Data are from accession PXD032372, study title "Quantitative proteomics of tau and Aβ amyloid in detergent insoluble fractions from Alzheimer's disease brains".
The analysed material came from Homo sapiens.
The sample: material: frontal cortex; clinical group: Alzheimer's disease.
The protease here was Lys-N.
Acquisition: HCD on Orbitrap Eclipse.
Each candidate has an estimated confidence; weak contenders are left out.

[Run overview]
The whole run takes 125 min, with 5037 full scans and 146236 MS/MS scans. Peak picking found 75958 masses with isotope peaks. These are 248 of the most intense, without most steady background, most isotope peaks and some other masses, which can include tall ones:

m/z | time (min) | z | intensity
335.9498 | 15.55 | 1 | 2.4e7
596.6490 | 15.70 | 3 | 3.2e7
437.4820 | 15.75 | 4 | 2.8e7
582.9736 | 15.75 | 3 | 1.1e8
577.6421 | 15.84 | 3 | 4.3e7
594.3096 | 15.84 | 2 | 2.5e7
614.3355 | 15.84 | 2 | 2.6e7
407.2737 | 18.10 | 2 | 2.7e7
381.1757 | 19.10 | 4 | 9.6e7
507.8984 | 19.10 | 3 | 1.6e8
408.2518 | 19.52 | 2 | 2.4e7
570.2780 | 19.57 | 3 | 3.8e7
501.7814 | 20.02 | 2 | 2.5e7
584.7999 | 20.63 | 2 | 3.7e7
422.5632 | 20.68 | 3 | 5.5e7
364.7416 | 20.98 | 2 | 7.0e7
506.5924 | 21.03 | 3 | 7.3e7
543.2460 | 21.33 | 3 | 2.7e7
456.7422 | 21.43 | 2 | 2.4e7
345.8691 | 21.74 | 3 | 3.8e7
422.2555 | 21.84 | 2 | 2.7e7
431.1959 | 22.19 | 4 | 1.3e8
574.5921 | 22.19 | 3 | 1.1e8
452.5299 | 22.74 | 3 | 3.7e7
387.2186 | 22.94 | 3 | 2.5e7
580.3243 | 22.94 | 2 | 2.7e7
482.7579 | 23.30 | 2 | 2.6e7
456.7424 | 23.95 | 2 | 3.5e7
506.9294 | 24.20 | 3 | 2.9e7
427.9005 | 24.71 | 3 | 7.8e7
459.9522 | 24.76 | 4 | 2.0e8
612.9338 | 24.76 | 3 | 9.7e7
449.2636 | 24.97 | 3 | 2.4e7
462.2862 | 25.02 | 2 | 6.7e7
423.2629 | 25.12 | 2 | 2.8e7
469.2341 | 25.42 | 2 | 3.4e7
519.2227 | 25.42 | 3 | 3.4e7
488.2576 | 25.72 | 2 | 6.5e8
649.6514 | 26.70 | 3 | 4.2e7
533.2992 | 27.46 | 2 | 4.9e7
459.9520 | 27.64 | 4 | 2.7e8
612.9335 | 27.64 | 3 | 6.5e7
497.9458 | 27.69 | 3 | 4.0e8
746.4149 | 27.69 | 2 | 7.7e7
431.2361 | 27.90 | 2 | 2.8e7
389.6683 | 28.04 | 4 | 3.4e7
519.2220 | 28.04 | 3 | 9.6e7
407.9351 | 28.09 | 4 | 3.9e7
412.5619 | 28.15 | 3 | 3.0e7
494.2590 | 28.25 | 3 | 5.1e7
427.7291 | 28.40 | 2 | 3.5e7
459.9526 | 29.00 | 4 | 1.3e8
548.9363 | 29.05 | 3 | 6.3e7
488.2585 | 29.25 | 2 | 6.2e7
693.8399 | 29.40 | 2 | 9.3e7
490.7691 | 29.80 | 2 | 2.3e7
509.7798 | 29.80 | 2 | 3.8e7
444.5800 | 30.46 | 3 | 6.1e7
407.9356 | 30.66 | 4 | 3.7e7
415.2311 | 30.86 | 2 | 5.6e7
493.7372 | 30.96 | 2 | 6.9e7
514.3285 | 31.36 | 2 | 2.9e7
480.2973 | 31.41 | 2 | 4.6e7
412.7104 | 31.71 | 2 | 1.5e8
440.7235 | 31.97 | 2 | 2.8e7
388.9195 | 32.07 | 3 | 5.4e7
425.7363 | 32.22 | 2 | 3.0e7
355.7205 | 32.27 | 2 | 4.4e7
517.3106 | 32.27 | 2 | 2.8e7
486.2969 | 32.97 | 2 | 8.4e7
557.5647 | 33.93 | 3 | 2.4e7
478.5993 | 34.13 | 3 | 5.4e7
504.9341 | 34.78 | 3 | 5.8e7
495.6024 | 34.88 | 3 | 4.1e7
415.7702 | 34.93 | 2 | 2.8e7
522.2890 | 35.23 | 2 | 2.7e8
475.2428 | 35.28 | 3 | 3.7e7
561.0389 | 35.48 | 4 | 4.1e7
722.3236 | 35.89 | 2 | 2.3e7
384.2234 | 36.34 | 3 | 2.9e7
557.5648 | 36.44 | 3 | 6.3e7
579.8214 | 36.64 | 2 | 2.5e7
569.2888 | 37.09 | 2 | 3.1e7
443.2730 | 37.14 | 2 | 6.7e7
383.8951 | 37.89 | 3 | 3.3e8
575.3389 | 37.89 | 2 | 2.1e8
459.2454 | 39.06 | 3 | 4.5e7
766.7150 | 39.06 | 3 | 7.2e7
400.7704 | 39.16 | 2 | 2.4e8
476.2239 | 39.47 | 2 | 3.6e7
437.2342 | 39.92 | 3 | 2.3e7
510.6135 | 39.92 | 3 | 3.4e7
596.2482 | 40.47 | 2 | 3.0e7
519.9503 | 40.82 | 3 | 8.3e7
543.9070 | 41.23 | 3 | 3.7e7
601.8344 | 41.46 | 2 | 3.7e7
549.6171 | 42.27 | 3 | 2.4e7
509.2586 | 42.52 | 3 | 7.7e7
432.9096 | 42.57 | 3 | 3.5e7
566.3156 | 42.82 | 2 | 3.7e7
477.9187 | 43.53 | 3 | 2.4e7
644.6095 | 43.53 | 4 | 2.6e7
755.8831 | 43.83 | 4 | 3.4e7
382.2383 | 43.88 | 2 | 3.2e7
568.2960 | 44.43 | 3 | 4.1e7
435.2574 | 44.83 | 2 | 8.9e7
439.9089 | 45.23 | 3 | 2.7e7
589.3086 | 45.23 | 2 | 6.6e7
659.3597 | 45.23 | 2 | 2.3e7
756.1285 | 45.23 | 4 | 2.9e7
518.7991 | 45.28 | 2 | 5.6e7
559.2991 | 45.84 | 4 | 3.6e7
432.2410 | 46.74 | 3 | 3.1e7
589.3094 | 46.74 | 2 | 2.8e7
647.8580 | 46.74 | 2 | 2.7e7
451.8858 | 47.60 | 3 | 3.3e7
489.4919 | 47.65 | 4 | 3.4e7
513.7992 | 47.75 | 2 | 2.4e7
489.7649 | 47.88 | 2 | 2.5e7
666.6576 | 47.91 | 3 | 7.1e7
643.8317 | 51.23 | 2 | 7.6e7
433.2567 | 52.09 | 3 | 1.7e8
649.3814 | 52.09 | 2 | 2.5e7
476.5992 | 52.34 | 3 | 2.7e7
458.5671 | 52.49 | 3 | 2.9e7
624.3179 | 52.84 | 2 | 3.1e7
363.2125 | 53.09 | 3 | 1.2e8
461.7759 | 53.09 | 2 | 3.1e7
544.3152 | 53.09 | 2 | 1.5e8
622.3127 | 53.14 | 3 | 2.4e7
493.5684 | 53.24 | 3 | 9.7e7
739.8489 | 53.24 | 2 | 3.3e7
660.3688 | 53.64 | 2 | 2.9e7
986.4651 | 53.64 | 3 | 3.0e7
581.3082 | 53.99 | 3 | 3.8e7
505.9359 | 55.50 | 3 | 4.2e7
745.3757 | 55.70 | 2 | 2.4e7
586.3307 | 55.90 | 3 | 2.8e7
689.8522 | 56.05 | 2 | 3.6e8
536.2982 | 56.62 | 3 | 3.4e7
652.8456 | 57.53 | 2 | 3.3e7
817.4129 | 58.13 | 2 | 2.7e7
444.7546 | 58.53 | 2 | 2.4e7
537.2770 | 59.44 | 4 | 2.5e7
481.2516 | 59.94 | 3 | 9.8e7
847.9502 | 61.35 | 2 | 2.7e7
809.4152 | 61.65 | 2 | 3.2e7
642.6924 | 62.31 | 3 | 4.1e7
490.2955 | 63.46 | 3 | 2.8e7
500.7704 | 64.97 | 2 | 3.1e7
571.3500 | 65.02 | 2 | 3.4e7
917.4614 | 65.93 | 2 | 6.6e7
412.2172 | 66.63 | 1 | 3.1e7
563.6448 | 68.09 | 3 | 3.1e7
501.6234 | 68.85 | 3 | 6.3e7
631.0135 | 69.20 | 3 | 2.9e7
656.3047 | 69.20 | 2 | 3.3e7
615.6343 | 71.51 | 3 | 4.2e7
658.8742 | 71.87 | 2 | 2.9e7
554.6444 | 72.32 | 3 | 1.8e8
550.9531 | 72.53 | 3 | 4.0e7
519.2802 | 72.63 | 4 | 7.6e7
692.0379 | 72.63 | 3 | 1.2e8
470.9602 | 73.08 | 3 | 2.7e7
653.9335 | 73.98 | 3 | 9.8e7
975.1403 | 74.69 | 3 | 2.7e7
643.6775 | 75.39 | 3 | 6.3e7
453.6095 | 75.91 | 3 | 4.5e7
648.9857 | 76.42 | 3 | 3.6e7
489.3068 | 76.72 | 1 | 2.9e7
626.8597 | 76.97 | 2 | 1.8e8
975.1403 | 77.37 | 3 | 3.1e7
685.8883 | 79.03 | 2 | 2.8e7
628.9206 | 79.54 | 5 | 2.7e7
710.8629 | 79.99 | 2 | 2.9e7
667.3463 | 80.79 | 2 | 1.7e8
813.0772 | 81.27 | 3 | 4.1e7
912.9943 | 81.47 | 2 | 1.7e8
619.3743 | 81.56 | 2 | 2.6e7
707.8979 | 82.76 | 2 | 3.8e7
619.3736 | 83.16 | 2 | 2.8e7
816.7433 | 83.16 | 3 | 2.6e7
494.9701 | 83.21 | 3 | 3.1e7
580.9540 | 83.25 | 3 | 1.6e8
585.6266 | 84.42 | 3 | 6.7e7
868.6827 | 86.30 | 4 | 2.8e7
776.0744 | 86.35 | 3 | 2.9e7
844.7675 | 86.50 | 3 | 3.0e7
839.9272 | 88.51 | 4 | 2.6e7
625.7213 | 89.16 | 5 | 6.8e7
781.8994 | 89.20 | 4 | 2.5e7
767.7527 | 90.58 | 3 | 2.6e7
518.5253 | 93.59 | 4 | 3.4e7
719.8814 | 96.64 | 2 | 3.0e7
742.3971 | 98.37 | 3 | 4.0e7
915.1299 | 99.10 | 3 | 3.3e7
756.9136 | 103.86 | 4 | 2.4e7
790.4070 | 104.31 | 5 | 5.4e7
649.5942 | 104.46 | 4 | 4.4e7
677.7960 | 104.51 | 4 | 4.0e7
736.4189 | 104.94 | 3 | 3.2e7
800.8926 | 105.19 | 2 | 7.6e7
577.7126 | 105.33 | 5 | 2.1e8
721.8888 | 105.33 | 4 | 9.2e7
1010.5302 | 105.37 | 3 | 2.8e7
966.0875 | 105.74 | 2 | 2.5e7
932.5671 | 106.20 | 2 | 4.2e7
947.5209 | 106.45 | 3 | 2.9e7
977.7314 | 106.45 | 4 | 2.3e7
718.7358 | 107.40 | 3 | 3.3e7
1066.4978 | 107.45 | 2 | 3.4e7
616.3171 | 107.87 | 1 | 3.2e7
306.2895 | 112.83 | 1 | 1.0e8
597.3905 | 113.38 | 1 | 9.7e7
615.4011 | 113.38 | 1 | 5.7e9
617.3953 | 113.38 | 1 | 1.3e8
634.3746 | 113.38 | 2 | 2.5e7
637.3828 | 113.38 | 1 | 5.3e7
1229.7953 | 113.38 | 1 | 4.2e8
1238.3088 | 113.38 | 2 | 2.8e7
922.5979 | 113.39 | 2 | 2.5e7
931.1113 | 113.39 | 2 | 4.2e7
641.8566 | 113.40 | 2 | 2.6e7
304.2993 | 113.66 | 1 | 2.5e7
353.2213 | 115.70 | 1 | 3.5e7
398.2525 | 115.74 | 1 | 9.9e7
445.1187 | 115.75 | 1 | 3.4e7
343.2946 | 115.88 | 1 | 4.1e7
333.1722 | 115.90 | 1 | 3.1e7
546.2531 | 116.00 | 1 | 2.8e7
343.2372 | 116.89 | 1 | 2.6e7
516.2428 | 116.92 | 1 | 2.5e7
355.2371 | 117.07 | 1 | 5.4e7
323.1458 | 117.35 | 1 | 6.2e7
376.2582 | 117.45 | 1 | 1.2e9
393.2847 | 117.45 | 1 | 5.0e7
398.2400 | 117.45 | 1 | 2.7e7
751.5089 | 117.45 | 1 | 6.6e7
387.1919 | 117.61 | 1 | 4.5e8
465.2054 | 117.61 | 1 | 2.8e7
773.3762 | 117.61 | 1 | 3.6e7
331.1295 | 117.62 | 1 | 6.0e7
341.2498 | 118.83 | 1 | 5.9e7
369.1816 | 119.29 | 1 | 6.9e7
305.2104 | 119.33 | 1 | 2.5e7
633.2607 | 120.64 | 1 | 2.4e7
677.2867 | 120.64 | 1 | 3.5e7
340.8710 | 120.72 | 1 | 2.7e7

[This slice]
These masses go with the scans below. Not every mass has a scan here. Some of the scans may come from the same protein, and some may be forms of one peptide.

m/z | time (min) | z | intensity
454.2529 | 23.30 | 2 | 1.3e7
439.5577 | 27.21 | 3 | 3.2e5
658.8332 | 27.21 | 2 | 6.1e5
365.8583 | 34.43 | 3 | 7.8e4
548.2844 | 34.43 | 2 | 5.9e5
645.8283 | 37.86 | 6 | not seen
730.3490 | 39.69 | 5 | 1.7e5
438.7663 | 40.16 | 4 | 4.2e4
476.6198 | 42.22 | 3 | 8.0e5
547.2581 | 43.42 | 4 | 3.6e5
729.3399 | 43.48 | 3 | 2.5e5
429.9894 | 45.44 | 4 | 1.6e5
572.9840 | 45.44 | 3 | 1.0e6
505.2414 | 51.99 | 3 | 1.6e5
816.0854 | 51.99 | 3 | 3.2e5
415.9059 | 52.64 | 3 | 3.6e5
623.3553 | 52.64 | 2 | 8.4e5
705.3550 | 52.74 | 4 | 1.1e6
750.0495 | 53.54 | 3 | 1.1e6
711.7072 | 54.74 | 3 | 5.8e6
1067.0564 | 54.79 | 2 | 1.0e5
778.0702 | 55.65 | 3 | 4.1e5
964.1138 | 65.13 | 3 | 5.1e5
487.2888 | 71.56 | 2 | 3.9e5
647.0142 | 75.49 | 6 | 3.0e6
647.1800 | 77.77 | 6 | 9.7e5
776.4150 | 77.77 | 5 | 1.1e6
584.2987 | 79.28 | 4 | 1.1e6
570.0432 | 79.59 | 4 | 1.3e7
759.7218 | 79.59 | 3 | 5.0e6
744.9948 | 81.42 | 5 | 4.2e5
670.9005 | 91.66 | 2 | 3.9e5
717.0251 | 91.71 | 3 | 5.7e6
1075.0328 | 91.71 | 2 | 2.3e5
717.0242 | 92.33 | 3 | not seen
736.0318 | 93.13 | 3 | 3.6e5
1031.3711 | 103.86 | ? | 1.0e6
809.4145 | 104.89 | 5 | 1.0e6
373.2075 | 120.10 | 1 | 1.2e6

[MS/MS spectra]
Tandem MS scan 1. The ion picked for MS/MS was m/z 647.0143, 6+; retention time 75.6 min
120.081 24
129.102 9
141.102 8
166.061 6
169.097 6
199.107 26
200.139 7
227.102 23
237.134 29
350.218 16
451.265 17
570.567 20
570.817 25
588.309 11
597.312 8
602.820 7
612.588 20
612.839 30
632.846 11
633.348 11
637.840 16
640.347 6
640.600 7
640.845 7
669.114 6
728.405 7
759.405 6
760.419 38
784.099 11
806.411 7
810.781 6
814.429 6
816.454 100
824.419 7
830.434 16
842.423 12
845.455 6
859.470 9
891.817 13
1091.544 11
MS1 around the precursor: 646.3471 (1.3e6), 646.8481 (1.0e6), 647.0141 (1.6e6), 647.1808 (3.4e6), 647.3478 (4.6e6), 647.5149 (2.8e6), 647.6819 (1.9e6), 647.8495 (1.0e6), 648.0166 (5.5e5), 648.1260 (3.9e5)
Hits:
1) KSQSLTNAFNLPEPAPPRPSLSQDEVKAETIRSLR - tentative, 60%
Protein: Synapsin-1 (SYN1, P17600), if the peptide is right
Ion assignments: 816.454 (y14²⁺); 760.419 (y20³⁺); 199.107 (b2-NH3); 120.081 (imm F); 227.102 (internal-PE); 830.434 (b8); 891.817 (y24³⁺); 784.099 (y21³⁺); 1091.544 (b10); 859.470 (y23³⁺); 141.102 (internal-PA-CO); 200.139 (internal-KA); 602.820 (b11²⁺); 759.405 (b7); 169.097 (internal-PA)

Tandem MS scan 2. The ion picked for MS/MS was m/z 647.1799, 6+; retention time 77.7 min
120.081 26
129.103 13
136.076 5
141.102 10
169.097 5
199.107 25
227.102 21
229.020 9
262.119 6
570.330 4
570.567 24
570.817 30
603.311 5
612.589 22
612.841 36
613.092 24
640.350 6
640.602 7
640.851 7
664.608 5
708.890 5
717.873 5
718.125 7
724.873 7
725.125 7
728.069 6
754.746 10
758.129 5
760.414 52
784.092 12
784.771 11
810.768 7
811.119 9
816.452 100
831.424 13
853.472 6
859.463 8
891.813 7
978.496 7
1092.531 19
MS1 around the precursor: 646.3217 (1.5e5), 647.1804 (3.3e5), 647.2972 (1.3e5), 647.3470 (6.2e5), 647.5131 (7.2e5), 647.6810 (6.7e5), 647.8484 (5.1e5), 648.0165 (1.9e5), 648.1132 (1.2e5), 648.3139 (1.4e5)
Hits:
1) KSQSLTN[+0.9840]AFNLPEPAPPRPSLSQDEVKAETIRSLR - leaning, 65%
2) KSQ[+0.9840]SLTNAFNLPEPAPPRPSLSQDEVKAETIRSLR - doubtful, 20%
Same sequence; the site is what is uncertain.
Protein: Synapsin-1 (SYN1, P17600)
Ion assignments, assuming the first: 816.452 (y14²⁺); 760.414 (y20³⁺); 120.081 (imm F); 199.107 (b2-NH3); 227.102 (internal-PE); 1092.531 (b10); 831.424 (b8); 784.092 (y21³⁺); 141.102 (internal-PA-CO); 859.463 (y23³⁺); 978.496 (b9); 891.813 (y24³⁺); 262.119 (internal-FN); 728.069 (y19³⁺); 603.311 (b11²⁺); 708.890 (y12²⁺); 169.097 (internal-PA)

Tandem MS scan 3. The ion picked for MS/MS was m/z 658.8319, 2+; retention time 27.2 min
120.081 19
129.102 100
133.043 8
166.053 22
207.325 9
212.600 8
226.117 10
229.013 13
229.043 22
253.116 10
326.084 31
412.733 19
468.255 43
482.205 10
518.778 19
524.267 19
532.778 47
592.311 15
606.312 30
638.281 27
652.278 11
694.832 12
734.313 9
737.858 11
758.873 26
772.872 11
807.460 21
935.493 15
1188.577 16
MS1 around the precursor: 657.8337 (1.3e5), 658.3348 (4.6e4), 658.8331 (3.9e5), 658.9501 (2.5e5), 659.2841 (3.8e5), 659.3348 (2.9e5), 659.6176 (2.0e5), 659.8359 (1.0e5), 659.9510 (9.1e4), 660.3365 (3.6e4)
Hits:
1) KNIQVSHQEFS - confident, 99%
Protein: Programmed cell death 6-interacting protein (PDCD6IP, Q8WUM4)
Ion assignments: 532.778 (b9²⁺); 468.255 (b8²⁺); 606.312 (b10²⁺); 807.460 (b7); 524.267 (b9-NH3²⁺); 120.081 (imm F); 1188.577 (y10); 935.493 (b8); 253.116 (y2); 226.117 (b2-NH3); 734.313 (y6)

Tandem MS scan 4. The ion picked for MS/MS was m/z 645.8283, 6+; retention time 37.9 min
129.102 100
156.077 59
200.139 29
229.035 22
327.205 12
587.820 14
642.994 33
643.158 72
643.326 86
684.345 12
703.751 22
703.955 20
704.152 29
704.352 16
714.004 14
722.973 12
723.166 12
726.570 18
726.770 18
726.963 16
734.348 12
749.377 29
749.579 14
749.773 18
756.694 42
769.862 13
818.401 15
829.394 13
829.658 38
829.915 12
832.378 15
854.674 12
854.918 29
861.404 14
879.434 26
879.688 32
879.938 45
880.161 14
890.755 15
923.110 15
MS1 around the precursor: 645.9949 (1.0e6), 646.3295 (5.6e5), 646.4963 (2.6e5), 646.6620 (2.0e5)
Hits: unknown

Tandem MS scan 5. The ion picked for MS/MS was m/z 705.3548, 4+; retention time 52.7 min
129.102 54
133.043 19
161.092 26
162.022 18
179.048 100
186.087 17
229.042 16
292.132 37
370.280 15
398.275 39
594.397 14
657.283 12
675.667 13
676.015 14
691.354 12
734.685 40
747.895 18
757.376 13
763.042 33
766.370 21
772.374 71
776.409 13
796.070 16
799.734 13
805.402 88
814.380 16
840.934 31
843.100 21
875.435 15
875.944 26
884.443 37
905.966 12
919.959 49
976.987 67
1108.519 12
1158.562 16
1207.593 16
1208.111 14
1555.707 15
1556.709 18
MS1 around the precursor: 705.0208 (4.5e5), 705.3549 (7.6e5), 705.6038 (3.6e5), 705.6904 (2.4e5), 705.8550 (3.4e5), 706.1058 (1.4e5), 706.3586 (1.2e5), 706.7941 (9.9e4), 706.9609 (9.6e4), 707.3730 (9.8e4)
Hits:
1) KAVQADGQVKEC[+57.0215]YQSHRDTIVLLC[+57.0215] - tentative, 60%
Protein: Programmed cell death 6-interacting protein (PDCD6IP, Q8WUM4), if the peptide is right
Ion assignments: 179.048 (y1); 805.402 (b21³⁺); 772.374 (b20³⁺); 734.685 (b19³⁺); 292.132 (y2); 843.100 (b22³⁺); 133.043 (imm C(cam)); 1207.593 (b21²⁺)

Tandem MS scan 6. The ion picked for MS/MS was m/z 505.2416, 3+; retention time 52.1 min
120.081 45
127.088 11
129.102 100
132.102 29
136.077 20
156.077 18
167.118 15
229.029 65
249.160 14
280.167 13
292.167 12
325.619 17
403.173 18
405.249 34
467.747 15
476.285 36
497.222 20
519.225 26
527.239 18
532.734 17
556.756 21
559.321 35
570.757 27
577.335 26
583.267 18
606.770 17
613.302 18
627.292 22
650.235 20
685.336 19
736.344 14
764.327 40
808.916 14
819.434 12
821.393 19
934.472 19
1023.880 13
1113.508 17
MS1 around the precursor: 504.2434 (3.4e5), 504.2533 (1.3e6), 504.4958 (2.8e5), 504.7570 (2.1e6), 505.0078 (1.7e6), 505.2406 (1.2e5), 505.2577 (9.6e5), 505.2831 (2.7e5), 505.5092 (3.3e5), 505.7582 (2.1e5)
Hits: unassigned

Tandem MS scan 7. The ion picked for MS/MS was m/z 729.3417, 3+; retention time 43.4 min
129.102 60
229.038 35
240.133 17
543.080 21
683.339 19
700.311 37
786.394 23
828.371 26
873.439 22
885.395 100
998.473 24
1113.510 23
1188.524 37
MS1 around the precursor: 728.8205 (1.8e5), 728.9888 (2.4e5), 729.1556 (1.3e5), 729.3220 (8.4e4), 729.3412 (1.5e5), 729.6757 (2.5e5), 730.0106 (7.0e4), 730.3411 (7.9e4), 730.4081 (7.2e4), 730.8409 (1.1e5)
Hits:
1) KAATGEEVSAEDLGGADLHC[+57.0215]R - fairly confident, 90%
Protein: Methylcrotonoyl-CoA carboxylase beta chain, mitochondrial (MCCC2, Q9HCC0)
Ion assignments: 885.395 (y8); 700.311 (y5); 1188.524 (b12); 828.371 (y7); 998.473 (y9); 1113.510 (y10); 786.394 (b8); 873.439 (b9)

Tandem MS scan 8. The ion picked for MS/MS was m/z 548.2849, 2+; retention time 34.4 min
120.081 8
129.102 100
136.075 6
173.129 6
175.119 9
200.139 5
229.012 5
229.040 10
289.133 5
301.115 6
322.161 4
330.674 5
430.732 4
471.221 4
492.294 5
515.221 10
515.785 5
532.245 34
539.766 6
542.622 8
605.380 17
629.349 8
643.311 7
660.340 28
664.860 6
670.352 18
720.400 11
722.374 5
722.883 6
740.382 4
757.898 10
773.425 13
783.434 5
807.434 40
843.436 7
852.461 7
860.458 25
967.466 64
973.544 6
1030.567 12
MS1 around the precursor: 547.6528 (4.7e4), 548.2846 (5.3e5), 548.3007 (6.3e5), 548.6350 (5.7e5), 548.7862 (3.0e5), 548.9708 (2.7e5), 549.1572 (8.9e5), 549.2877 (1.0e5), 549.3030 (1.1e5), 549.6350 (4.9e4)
Hits:
1) KC[+57.0215]SDIVFAR - confident, 99%
Protein: Programmed cell death 6-interacting protein (PDCD6IP, Q8WUM4)
Ion assignments: 967.466 (y8); 807.434 (y7); 605.380 (y5); 720.400 (y6); 175.119 (y1); 120.081 (imm F); 539.766 (prec-NH3²⁺); 289.133 (b2); 492.294 (y4)
Further peaks fit a co-eluting peptide: KADAGGLGISIKGGREN [z=3] - 200.139 (b2); 532.245 (y5); 660.340 (y6); 670.352 (b8); 773.425 (y7); 783.434 (b9); 860.458 (y8); 973.544 (y9); 1030.567 (y10)

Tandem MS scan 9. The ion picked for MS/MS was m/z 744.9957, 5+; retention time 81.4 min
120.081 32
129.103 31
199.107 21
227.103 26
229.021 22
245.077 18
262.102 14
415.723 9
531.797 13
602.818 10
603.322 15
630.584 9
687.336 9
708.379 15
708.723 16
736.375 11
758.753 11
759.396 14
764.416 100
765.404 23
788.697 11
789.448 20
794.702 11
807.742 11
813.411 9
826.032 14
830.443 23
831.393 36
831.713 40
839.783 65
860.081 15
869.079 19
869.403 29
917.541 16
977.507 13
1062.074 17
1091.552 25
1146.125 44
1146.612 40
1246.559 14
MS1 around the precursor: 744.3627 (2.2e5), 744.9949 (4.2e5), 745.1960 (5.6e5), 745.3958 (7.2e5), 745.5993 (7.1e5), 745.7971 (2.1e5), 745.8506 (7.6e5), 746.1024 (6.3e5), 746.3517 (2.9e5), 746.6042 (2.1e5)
Hits:
1) KSQSLTNAFNLPEPAPPRPSLSQDEVKAETIRSL - fairly confident, 90%
Protein: Synapsin-1 (SYN1, P17600)
Ion assignments: 764.416 (y21³⁺); 839.783 (y23³⁺); 1146.125 (y21²⁺); 120.081 (imm F); 227.103 (internal-PE); 1091.552 (b10); 830.443 (b8); 199.107 (b2-NH3); 789.448 (y7); 245.077 (internal-DE); 1062.074 (y19²⁺); 917.541 (y8); 708.379 (y19³⁺); 759.396 (b7); 977.507 (b9); 602.818 (b11²⁺); 415.723 (b8²⁺); 813.411 (b8-NH3)

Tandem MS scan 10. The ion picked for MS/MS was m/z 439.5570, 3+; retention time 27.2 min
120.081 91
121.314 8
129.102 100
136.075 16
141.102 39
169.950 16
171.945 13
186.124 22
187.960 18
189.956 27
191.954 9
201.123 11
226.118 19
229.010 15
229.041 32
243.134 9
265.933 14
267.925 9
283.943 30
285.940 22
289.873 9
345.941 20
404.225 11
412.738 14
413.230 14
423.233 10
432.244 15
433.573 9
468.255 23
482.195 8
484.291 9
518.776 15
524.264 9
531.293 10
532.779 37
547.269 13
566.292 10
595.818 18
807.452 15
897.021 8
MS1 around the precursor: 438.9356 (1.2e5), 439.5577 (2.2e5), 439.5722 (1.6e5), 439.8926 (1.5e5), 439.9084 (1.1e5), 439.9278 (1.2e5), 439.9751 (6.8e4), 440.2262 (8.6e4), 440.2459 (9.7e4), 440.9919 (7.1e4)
Same neutral mass as scan 3, in a different charge state and at about the same time. Recurring here: that scan's b7, b8²⁺ and b9²⁺.
Hits:
1) KNIQVSHQEFS - fairly confident, 90%
Protein: Programmed cell death 6-interacting protein (PDCD6IP, Q8WUM4)
Ion assignments: 120.081 (imm F); 532.779 (b9²⁺); 468.255 (b8²⁺); 226.118 (b2-NH3); 807.452 (b7); 404.225 (b7²⁺); 524.264 (b9-NH3²⁺); 484.291 (b4)

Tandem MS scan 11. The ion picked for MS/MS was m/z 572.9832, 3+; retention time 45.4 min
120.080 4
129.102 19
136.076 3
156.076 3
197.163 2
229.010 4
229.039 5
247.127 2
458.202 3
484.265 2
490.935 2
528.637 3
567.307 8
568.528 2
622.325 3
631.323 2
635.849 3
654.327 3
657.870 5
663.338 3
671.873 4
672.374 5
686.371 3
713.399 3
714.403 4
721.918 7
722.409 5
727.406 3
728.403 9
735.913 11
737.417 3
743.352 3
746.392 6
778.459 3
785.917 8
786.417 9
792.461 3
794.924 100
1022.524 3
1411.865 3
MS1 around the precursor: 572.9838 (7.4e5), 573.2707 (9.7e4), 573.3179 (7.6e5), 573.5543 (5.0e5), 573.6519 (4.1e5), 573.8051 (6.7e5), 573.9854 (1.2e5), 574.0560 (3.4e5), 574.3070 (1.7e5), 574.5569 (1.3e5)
Hits:
1) KPLRAEGTNFRTVLD - confident, 99%
Protein: Programmed cell death 6-interacting protein (PDCD6IP, Q8WUM4)
Ion assignments: 794.924 (y14²⁺); 735.913 (b13²⁺); 786.417 (y14-NH3²⁺); 567.307 (prec-NH3³⁺); 785.917 (y14-H2O²⁺); 746.392 (y13²⁺); 120.080 (imm F); 686.371 (b12²⁺); 792.461 (b14²⁺); 727.406 (b13-NH3²⁺); 635.849 (b11²⁺); 1022.524 (y9); 484.265 (b9²⁺); 247.127 (y2)

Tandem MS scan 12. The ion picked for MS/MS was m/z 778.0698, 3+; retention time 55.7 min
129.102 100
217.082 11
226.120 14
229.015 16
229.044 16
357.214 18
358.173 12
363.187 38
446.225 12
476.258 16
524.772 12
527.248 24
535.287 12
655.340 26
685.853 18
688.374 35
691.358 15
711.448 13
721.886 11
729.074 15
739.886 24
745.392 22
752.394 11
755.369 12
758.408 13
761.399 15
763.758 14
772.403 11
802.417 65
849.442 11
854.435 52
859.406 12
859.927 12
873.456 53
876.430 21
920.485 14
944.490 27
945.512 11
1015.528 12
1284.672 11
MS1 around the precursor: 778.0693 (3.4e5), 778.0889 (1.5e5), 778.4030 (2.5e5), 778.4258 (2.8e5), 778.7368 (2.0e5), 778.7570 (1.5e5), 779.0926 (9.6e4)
Hits:
1) AQKPSQDVPPPATAAAGGPPHPQL - fairly confident, 90%
Protein: Synapsin-1 (SYN1, P17600)
Ion assignments: 802.417 (y8); 873.456 (y9); 854.435 (b8); 688.374 (y6); 944.490 (y10); 739.886 (y16²⁺); 745.392 (y7); 357.214 (y3); 685.853 (b14-H2O²⁺); 476.258 (y4-H2O); 691.358 (y15²⁺); 226.120 (internal-PQ); 755.369 (b7); 1015.528 (y11); 524.772 (b10²⁺); 535.287 (internal-PPPATA); 1284.672 (y14); 772.403 (prec-NH3³⁺)

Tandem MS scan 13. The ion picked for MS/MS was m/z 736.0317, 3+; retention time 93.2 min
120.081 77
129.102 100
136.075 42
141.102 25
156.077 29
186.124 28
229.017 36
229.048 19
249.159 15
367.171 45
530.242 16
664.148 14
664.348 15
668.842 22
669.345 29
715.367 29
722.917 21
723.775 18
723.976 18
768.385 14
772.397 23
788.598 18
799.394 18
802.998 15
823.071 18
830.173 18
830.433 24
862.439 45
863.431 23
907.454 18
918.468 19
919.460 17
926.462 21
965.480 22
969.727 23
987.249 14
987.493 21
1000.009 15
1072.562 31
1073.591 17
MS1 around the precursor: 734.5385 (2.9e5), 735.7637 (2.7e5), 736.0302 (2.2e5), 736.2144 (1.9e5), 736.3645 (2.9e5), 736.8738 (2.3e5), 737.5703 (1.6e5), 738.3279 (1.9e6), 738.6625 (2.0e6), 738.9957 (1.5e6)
Hits:
1) KLGTEE[+57.0215]FPLIDQTFYPNH - doubtful, 10%
2) KLGTE[+57.0215]EFPLIDQTFYPNH - doubtful, 10%
3) [+57.0215]-KLGTEEFPLIDQTFYPNH - doubtful, 10%
4) K[+57.0215]LGTEEFPLIDQTFYPNH - doubtful, 5%
Same sequence; the site is what is uncertain.
Protein: Synapsin-1 (SYN1, P17600), if the peptide is right
Ion assignments, assuming the first: 120.081 (imm F); 367.171 (y3); 862.439 (b7); 136.075 (imm Y); 1072.562 (b9); 156.077 (y1); 715.367 (b6); 141.102 (b3-H2O²⁺); 830.433 (b14-NH3²⁺); 530.242 (y4)

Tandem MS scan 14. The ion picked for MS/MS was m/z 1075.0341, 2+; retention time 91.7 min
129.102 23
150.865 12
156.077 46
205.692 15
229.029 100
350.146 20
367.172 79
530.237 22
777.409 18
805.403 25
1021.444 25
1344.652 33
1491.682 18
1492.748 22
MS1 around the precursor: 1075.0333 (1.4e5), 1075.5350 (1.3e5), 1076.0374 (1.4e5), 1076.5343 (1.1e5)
Hits:
1) KLGTEEFPLIDQTFYPNH - fairly confident, 90%
Protein: Synapsin-1 (SYN1, P17600)
Ion assignments: 367.172 (y3); 156.077 (y1); 1344.652 (y11); 1021.444 (y8); 805.403 (b7); 530.237 (y4); 350.146 (y3-NH3); 777.409 (a7)

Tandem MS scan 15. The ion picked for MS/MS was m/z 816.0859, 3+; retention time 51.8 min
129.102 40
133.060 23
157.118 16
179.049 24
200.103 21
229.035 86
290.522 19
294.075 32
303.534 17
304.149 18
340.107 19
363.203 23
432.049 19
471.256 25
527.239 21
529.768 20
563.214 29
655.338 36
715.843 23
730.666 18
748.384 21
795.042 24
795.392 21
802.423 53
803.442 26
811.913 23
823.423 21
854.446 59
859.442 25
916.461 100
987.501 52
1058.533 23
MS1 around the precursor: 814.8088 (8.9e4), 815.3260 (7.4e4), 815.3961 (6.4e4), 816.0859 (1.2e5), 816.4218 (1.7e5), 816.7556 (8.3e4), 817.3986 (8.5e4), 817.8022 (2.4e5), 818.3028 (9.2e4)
Relative to scan 12, the neutral mass is about 114.05 Da heavier. Shifted by that mass: scan 12's y3 to 471.256 (y4 here), y6 to 802.423 (y7 here), y7 to 859.442 (y8 here), y8 to 916.461 (y9 here), y9 to 987.501 (y10 here).
Hits:
1) AQKPSQDVPPPATAAAGGPPHPQLN - fairly confident, 90%
Protein: Synapsin-1 (SYN1, P17600)
Ion assignments: 916.461 (y9); 802.423 (y7); 987.501 (y10); 471.256 (y4); 859.442 (y8); 133.060 (y1); 363.203 (internal-PPPA); 1058.533 (y11); 200.103 (b2); 748.384 (y16²⁺); 529.768 (y11²⁺)

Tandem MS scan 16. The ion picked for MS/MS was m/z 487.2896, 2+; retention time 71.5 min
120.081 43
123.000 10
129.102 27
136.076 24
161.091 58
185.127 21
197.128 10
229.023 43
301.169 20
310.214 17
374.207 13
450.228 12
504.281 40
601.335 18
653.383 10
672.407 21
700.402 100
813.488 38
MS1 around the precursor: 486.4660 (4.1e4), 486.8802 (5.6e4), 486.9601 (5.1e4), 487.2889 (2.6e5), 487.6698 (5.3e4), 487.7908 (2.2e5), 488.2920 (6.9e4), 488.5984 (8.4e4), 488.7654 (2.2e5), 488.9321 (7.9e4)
Hits:
1) KEVFPVLAA - confident, 99%
Protein: Programmed cell death 6-interacting protein (PDCD6IP, Q8WUM4)
Ion assignments: 700.402 (b6); 161.091 (y2); 120.081 (imm F); 504.281 (b4); 813.488 (b7); 185.127 (internal-LA); 672.407 (a6); 301.169 (b5²⁺); 601.335 (b5); 310.214 (internal-PVL); 197.128 (internal-PV)

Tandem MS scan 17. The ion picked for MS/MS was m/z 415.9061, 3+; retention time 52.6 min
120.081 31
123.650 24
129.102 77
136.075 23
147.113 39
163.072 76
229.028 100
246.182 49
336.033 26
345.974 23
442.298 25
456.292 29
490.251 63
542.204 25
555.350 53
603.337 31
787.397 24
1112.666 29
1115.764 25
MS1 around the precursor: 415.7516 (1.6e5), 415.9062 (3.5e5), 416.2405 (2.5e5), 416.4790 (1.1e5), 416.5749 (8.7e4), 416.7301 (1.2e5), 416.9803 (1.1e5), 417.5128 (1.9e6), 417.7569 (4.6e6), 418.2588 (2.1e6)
Hits:
1) KSLLSNLDEVK - confident, 99%
Protein: Programmed cell death 6-interacting protein (PDCD6IP, Q8WUM4)
Ion assignments: 129.102 (y1-H2O); 490.251 (y4); 246.182 (y2); 147.113 (y1); 603.337 (y5)

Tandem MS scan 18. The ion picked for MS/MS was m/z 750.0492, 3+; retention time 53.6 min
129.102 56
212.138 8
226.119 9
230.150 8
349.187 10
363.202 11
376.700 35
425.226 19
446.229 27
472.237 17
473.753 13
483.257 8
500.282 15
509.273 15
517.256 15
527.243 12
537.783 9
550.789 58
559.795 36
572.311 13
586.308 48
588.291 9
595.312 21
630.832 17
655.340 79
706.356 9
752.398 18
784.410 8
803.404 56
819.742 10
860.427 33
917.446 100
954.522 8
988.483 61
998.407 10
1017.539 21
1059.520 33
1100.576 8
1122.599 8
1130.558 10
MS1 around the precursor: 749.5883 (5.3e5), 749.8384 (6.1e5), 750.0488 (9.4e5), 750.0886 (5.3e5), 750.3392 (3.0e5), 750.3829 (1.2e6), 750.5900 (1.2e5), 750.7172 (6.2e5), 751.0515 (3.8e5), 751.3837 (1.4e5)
Hits:
1) KPSQDVPPPATAAAGGPPHPQLN[+0.9840] - fairly confident, 90%
2) KPSQDVPPPATAAAGGPPHPQ[+0.9840]LN - doubtful, 5%
Same sequence; the site is what is uncertain.
Protein: Synapsin-1 (SYN1, P17600)
Ion assignments, assuming the first: 917.446 (y9); 655.340 (b6); 988.483 (y10); 550.789 (b11-H2O²⁺); 803.404 (y7); 586.308 (b12-H2O²⁺); 559.795 (b11²⁺); 376.700 (b7²⁺); 860.427 (y8); 1059.520 (y11); 1017.539 (b10); 595.312 (b12²⁺); 425.226 (b8²⁺); 752.398 (b7); 630.832 (b13²⁺); 472.237 (y4); 509.273 (b10²⁺); 473.753 (b9²⁺); 527.243 (internal-PSQDV); 363.202 (internal-PPPA); 1130.558 (y12); 226.119 (internal-PQ); 706.356 (y6); 483.257 (internal-PATAAA); 1100.576 (b11-H2O)

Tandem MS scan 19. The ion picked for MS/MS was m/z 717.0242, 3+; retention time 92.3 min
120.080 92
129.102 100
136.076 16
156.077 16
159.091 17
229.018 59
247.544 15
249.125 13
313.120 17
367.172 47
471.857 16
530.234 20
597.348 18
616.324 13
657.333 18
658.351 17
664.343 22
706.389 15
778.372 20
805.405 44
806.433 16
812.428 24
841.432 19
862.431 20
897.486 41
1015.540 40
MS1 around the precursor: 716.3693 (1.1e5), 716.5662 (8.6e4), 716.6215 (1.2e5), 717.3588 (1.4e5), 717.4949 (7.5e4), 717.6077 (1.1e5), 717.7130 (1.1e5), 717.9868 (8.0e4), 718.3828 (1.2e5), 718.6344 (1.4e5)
Same neutral mass as scan 14, at another charge. The peaks in common include scan 14's b7, y1, y3 and y4.
Hits:
1) KLGTEEFPLIDQTFYPNH - fairly confident, 90%
Protein: Synapsin-1 (SYN1, P17600)
Ion assignments: 120.080 (imm F); 367.172 (y3); 805.405 (b7); 1015.540 (b9); 530.234 (y4); 136.076 (imm Y); 156.077 (y1)

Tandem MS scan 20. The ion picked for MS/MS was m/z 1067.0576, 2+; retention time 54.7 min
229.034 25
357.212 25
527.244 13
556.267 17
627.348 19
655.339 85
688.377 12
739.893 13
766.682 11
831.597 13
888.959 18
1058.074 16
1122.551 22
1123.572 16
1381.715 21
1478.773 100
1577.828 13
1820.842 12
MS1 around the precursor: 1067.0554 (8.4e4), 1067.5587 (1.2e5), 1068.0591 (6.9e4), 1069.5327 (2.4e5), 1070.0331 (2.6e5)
Against scan 12, this peptide measures about 199.09 Da lighter. Shared peaks include that scan's y3, y6 and y16²⁺. Shifted by that mass: that scan's b8 to 655.339 (b6 here).
Hits:
1) KPSQDVPPPATAAAGGPPHPQL - tentative, 60%
Protein: Synapsin-1 (SYN1, P17600), if the peptide is right
Ion assignments: 1478.773 (y16); 655.339 (b6); 357.212 (y3); 1381.715 (y15); 627.348 (a6); 888.959 (b19²⁺); 556.267 (b5); 739.893 (y16²⁺); 527.244 (internal-PSQDV); 1577.828 (y17); 688.377 (y6)

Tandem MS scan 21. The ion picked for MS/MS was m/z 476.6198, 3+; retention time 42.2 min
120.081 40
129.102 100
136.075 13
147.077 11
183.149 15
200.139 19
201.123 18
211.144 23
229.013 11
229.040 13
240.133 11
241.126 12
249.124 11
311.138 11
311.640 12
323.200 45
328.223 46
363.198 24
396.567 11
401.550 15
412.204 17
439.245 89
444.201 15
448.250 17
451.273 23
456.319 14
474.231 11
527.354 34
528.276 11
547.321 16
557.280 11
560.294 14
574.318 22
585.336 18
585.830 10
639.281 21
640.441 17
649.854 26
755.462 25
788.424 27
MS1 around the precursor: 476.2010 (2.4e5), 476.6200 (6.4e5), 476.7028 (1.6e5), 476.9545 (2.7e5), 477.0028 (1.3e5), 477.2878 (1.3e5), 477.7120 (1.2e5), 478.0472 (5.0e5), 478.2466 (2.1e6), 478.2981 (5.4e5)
Hits:
1) KKTSEVDLAKPLV - confident, 99%
Protein: Programmed cell death 6-interacting protein (PDCD6IP, Q8WUM4)
Ion assignments: 129.102 (b2²⁺); 328.223 (y3); 527.354 (y5); 788.424 (b7); 755.462 (y7); 574.318 (b5); 640.441 (y6); 456.319 (y4)

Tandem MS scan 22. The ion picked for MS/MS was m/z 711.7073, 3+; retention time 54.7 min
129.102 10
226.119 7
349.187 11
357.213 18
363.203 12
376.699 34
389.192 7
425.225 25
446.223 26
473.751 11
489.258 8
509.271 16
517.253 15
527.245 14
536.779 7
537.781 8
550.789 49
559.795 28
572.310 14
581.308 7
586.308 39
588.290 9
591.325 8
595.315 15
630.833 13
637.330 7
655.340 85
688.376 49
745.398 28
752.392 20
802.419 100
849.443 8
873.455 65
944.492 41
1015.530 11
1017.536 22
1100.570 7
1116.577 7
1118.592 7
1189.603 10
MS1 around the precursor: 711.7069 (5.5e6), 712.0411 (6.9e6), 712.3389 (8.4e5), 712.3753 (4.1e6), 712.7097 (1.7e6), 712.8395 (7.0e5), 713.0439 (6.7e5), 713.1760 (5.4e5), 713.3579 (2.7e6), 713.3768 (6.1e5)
Compared with scan 12, the neutral mass is about 199.09 Da lighter. Recurring here: scan 12's y3, y6, y7, y8, y9, y10 and y11. Shifted by that mass, divided by the ion's charge: scan 12's b8 to 655.340 (b6 here), b10²⁺ to 425.225 (b8²⁺ here).
Hits:
1) KPSQDVPPPATAAAGGPPHPQL - confident, 99%
Protein: Synapsin-1 (SYN1, P17600)
Ion assignments: 802.419 (y8); 655.340 (b6); 873.455 (y9); 688.376 (y6); 550.789 (b11-H2O²⁺); 944.492 (y10); 586.308 (b12-H2O²⁺); 376.699 (b7²⁺); 745.398 (y7); 559.795 (b11²⁺); 425.225 (b8²⁺); 1017.536 (b10); 752.392 (b7); 357.213 (y3); 509.271 (b10²⁺); 595.315 (b12²⁺); 527.245 (internal-PSQDV); 630.833 (b13²⁺); 363.203 (internal-PPPA); 473.751 (b9²⁺); 1015.530 (y11); 849.443 (b8); 591.325 (y5); 637.330 (b6-H2O); 1116.577 (y12); 1118.592 (b11); 226.119 (internal-PQ); 1100.570 (b11-H2O); 389.192 (internal-GPPH)

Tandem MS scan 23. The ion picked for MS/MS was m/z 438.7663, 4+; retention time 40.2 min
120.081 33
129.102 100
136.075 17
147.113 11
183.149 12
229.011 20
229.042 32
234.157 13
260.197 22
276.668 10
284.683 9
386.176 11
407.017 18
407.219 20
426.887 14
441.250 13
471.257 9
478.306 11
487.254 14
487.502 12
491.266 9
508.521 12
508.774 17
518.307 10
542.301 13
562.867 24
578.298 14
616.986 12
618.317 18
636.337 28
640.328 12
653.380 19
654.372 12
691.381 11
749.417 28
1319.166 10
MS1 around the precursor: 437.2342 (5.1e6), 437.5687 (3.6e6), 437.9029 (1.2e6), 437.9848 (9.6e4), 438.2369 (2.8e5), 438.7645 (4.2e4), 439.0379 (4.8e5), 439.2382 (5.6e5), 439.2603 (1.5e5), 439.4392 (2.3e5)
Hits: unassigned

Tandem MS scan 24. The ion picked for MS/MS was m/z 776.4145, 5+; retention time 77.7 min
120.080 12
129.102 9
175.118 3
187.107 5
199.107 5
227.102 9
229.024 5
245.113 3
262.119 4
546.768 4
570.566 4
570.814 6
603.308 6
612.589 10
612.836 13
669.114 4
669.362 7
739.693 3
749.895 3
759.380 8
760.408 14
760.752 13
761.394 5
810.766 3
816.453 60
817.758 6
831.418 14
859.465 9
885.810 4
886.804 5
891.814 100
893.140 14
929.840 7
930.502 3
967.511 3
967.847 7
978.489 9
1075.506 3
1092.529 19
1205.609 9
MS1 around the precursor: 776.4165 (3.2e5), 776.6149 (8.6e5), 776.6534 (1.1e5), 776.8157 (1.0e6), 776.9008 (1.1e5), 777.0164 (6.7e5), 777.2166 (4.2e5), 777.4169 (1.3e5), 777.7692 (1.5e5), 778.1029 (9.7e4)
Hits:
1) KSQSLTN[+0.9840]AFNLPEPAPPRPSLSQDEVKAETIRSLR - doubtful, 35%
2) KSQ[+0.9840]SLTNAFNLPEPAPPRPSLSQDEVKAETIRSLR - doubtful, 15%
Same sequence; the site is what is uncertain.
Protein: Synapsin-1 (SYN1, P17600), if the peptide is right
Ion assignments, assuming the first: 891.814 (y24³⁺); 1092.529 (b10); 760.408 (y20³⁺); 831.418 (b8); 120.080 (imm F); 859.465 (y23³⁺); 978.489 (b9); 227.102 (internal-PE); 1205.609 (b11); 967.847 (y26³⁺ 13C); 603.308 (b11²⁺); 199.107 (b2-NH3); 262.119 (internal-FN); 546.768 (b10²⁺); 175.118 (y1); 1075.506 (b10-NH3); 967.511 (y26³⁺)

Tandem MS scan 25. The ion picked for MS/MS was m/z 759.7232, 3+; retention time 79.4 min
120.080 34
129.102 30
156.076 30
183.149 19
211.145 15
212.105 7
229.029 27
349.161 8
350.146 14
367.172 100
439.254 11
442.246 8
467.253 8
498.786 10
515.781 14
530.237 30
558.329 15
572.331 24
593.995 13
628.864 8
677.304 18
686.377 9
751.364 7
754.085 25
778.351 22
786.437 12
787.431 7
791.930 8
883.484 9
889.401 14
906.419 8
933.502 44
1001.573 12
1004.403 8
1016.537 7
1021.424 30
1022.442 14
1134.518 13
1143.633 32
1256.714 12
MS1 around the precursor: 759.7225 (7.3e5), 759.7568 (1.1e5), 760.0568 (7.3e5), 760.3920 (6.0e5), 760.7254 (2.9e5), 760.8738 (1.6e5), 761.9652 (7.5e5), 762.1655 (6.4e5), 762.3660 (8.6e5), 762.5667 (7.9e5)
Compared with scan 14, this peptide measures about 128.09 Da heavier. Recurring here: scan 14's y1, y3, y4 and y8. Moved by the same mass: that scan's b7 to 933.502 (b8 here).
Hits:
1) KKLGTEEFPLIDQTFYPNH - confident, 99%
Protein: Synapsin-1 (SYN1, P17600)
Ion assignments: 367.172 (y3); 933.502 (b8); 120.080 (imm F); 1143.633 (b10); 129.102 (b2²⁺); 530.237 (y4); 156.076 (y1); 1021.424 (y8); 778.351 (y6); 183.149 (internal-PL-CO); 677.304 (y5); 211.145 (internal-PL); 350.146 (y3-NH3); 515.781 (b9²⁺); 1134.518 (y9); 1256.714 (b11); 786.437 (b7); 439.254 (internal-PLID); 686.377 (b12²⁺); 467.253 (b8²⁺); 791.930 (b14-H2O²⁺); 1004.403 (y8-NH3); 349.161 (y3-H2O); 906.419 (y7); 628.864 (b11²⁺)

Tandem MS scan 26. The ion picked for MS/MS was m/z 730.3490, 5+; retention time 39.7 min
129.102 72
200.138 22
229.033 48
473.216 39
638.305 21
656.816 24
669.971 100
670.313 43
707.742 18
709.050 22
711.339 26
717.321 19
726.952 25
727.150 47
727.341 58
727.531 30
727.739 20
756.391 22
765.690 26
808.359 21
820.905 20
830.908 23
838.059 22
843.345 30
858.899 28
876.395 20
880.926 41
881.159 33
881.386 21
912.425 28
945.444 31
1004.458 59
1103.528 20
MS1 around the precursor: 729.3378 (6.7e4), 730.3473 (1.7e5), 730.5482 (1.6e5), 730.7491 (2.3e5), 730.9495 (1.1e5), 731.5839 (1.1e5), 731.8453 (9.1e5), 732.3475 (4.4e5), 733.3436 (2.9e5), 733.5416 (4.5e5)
Hits: not identified

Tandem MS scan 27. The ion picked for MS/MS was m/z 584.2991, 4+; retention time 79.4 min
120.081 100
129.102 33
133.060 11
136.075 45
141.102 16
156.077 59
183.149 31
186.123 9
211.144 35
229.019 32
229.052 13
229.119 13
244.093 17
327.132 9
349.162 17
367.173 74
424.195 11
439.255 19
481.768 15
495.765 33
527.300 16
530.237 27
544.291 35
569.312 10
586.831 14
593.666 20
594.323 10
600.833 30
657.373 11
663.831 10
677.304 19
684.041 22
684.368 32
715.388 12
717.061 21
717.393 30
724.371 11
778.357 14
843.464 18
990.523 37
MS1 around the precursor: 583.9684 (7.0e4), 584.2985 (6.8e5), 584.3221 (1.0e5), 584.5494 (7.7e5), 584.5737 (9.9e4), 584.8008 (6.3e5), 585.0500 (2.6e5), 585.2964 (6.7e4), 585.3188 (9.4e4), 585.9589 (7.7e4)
Hits:
1) [+57.0215]-KKLGTEEFPLIDQTFYPNH - doubtful, 30%
2) KK[+57.0215]LGTEEFPLIDQTFYPNH - doubtful, 10%
3) KKLGTEE[+57.0215]FPLIDQTFYPNH - doubtful, 10%
4) KKLGTE[+57.0215]EFPLIDQTFYPNH - doubtful, 10%
Same sequence; the site is what is uncertain.
Protein: Synapsin-1 (SYN1, P17600), if the peptide is right
Ion assignments, assuming the first: 120.081 (imm F); 367.173 (y3); 156.077 (y1); 136.075 (imm Y); 990.523 (b8); 544.291 (b9²⁺); 211.144 (internal-PL); 495.765 (b8²⁺); 183.149 (internal-PL-CO); 600.833 (b10²⁺); 530.237 (y4); 439.255 (internal-PLID); 677.304 (y5); 843.464 (b7); 244.093 (internal-DQ); 349.162 (y3-H2O); 778.357 (y6); 229.119 (internal-ID); 657.373 (b11²⁺); 663.831 (y11-H2O²⁺); 186.123 (b1)

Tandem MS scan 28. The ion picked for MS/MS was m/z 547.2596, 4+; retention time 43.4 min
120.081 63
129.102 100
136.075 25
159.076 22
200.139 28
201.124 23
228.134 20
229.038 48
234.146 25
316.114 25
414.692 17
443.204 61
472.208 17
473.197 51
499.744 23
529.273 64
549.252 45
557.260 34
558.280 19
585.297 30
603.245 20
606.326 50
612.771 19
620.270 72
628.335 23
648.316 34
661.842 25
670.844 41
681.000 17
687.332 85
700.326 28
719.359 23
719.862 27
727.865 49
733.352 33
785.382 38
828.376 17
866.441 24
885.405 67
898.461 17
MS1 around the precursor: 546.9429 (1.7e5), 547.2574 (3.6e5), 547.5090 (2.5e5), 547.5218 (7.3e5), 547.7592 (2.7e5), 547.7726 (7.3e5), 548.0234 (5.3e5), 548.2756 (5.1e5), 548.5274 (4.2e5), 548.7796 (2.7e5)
Same neutral mass as scan 7, in a different charge state and at about the same time. The peaks in common include that scan's y5, y7 and y8.
Hits:
1) KAATGEEVSAEDLGGADLHC[+57.0215]R - confident, 99%
Protein: Methylcrotonoyl-CoA carboxylase beta chain, mitochondrial (MCCC2, Q9HCC0)
Ion assignments: 687.332 (b7); 885.405 (y8); 443.204 (y8²⁺); 557.260 (y10²⁺); 585.297 (y4); 200.139 (b2); 700.326 (y5); 316.114 (internal-GEE); 499.744 (y9²⁺); 228.134 (internal-LGG); 612.771 (y11-H2O²⁺); 558.280 (b6); 414.692 (y7²⁺); 472.208 (y3); 828.376 (y7)
Further peaks fit a co-eluting peptide: KDNDFLNEGQKLHVGEESK [z=4] - 234.146 (y2); 473.197 (b4); 549.252 (y5); 620.270 (b5); 648.316 (y6); 733.352 (b6); 785.382 (y7); 898.461 (y8)

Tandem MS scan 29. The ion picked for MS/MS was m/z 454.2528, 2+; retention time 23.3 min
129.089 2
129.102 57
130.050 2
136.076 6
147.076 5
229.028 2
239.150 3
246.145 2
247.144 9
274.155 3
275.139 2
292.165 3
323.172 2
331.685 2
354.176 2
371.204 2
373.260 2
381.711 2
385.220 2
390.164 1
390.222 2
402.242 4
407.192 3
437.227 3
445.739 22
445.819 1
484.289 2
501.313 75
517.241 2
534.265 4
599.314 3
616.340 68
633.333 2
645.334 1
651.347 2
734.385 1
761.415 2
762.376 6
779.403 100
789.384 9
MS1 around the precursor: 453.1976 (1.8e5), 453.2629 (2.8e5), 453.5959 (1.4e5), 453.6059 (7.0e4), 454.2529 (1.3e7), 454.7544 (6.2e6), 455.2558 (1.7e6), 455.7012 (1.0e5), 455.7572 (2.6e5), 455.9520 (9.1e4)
Hits:
1) KYDVRVQ - confident, 99%
Protein: Synapsin-1 (SYN1, P17600)
Ion assignments: 779.403 (y6); 501.313 (y4); 616.340 (y5); 445.739 (prec-NH3²⁺); 136.076 (imm Y); 762.376 (y6-NH3); 147.076 (y1); 402.242 (y3); 534.265 (internal-YDVR); 292.165 (b2); 599.314 (y5-NH3); 274.155 (b2-H2O); 407.192 (b3); 484.289 (y4-NH3); 246.145 (y2); 275.139 (b2-NH3); 323.172 (b5-NH3²⁺); 130.050 (y1-NH3); 385.220 (y3-NH3); 331.685 (b5²⁺); 371.204 (internal-DVR); 390.164 (b3-NH3); 645.334 (b5-NH3)

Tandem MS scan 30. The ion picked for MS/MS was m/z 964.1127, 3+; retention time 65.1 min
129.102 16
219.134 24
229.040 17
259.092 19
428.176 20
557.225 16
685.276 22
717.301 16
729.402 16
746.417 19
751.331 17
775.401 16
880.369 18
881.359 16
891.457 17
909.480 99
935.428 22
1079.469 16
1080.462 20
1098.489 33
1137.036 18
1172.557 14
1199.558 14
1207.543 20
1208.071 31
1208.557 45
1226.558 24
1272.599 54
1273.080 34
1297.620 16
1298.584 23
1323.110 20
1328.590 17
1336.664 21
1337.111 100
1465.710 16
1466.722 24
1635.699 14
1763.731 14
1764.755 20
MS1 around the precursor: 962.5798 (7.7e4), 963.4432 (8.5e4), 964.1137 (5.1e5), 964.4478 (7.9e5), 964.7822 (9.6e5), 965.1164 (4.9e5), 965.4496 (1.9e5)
Hits:
1) KFIQQTYPSGGEEQAQYC[+57.0215]RAAEELS - fairly confident, 90%
Protein: Programmed cell death 6-interacting protein (PDCD6IP, Q8WUM4)
Ion assignments: 909.480 (b7); 1208.557 (y10-H2O); 1098.489 (y9); 1466.722 (b13 13C); 219.134 (y2); 1226.558 (y10); 935.428 (y8); 1336.664 (b12); 1207.543 (b21²⁺); 1080.462 (y9-H2O); 428.176 (internal-PSGGE); 746.417 (b6); 891.457 (b7-H2O); 775.401 (y7); 557.225 (internal-PSGGEE); 1465.710 (b13); 729.402 (b6-NH3)

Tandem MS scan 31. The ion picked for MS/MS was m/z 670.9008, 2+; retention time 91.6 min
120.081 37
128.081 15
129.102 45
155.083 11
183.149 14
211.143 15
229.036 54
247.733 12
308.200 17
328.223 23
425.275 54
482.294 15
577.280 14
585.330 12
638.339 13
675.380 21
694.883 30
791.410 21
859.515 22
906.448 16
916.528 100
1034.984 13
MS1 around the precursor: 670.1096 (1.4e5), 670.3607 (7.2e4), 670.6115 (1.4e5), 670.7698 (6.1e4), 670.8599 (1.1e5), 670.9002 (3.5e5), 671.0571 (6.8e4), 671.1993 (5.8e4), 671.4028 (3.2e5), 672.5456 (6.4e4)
Hits:
1) KQGTIFLAGPPLV - fairly confident, 90%
Protein: Methylcrotonoyl-CoA carboxylase beta chain, mitochondrial (MCCC2, Q9HCC0)
Ion assignments: 916.528 (b9); 425.275 (y4); 120.081 (imm F); 328.223 (y3); 859.515 (b8); 675.380 (b6); 482.294 (y5); 211.143 (internal-PL); 183.149 (internal-PL-CO); 155.083 (internal-GP)

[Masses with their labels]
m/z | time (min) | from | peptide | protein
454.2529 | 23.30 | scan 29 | KYDVRVQ | SYN1
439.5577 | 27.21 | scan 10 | KNIQVSHQEFS | PDCD6IP
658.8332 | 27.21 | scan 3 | KNIQVSHQEFS | PDCD6IP
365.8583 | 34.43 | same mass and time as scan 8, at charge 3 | KC[+57.0215]SDIVFAR | PDCD6IP
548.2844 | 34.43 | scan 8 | KC[+57.0215]SDIVFAR | PDCD6IP
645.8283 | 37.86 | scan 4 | unassigned | -
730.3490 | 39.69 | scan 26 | unassigned | -
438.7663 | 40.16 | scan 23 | unassigned | -
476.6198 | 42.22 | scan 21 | KKTSEVDLAKPLV | PDCD6IP
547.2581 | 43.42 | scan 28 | KAATGEEVSAEDLGGADLHC[+57.0215]R | MCCC2
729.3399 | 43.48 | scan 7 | KAATGEEVSAEDLGGADLHC[+57.0215]R | MCCC2
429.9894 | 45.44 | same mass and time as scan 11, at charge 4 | KPLRAEGTNFRTVLD | PDCD6IP
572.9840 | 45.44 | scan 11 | KPLRAEGTNFRTVLD | PDCD6IP
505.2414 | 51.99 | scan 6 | unassigned | -
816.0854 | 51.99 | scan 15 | AQKPSQDVPPPATAAAGGPPHPQLN | SYN1
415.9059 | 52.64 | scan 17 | KSLLSNLDEVK | PDCD6IP
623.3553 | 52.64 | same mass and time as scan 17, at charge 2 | KSLLSNLDEVK | PDCD6IP
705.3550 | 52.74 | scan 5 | KAVQADGQVKEC[+57.0215]YQSHRDTIVLLC[+57.0215] (uncertain) | PDCD6IP, if the peptide is right
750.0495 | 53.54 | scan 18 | KPSQDVPPPATAAAGGPPHPQLN[+0.9840] (site uncertain) | SYN1
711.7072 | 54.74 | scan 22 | KPSQDVPPPATAAAGGPPHPQL | SYN1
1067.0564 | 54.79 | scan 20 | KPSQDVPPPATAAAGGPPHPQL (uncertain) | SYN1, if the peptide is right
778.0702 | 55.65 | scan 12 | AQKPSQDVPPPATAAAGGPPHPQL | SYN1
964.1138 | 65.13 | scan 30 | KFIQQTYPSGGEEQAQYC[+57.0215]RAAEELS | PDCD6IP
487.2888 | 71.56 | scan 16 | KEVFPVLAA | PDCD6IP
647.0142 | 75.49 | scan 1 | KSQSLTNAFNLPEPAPPRPSLSQDEVKAETIRSLR (uncertain) | SYN1, if the peptide is right
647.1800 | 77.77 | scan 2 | KSQSLTN[+0.9840]AFNLPEPAPPRPSLSQDEVKAETIRSLR (site uncertain) | SYN1
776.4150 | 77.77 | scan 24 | KSQSLTN[+0.9840]AFNLPEPAPPRPSLSQDEVKAETIRSLR (only a guess) | SYN1, if the peptide is right
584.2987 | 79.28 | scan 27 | [+57.0215]-KKLGTEEFPLIDQTFYPNH (only a guess) | SYN1, if the peptide is right
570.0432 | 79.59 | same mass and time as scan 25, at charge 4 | KKLGTEEFPLIDQTFYPNH | SYN1
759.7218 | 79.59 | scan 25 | KKLGTEEFPLIDQTFYPNH | SYN1
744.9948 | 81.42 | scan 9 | KSQSLTNAFNLPEPAPPRPSLSQDEVKAETIRSL | SYN1
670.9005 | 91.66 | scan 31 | KQGTIFLAGPPLV | MCCC2
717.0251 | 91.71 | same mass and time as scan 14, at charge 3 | KLGTEEFPLIDQTFYPNH | SYN1
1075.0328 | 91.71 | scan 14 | KLGTEEFPLIDQTFYPNH | SYN1
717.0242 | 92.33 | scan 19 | KLGTEEFPLIDQTFYPNH | SYN1
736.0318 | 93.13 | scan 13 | KLGTEE[+57.0215]FPLIDQTFYPNH (only a guess) | SYN1, if the peptide is right
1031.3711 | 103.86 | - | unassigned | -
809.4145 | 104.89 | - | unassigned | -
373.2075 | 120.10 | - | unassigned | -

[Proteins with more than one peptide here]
- Scans 2, 9, 12, 14, 15, 18, 19, 22, 25 and 29: 9 peptides of Synapsin-1 (SYN1, P17600). These scans cover residues 237-255, 311-317 and 637-696 of its 705 residues. Scans 1, 13, 20, 24 and 27 may belong here too.
- Scans 3, 8, 10, 11, 16, 17, 21 and 30: 7 peptides of Programmed cell death 6-interacting protein (PDCD6IP, Q8WUM4). These scans cover residues 10-47, 239-247, 486-500, 553-563, 627-637 and 690-698 of its 868 residues. Scan 5 may belong here too.
- Scans 7, 28 and 31: 2 peptides of Methylcrotonoyl-CoA carboxylase beta chain, mitochondrial (MCCC2, Q9HCC0). These scans cover residues 235-268 of its 563 residues.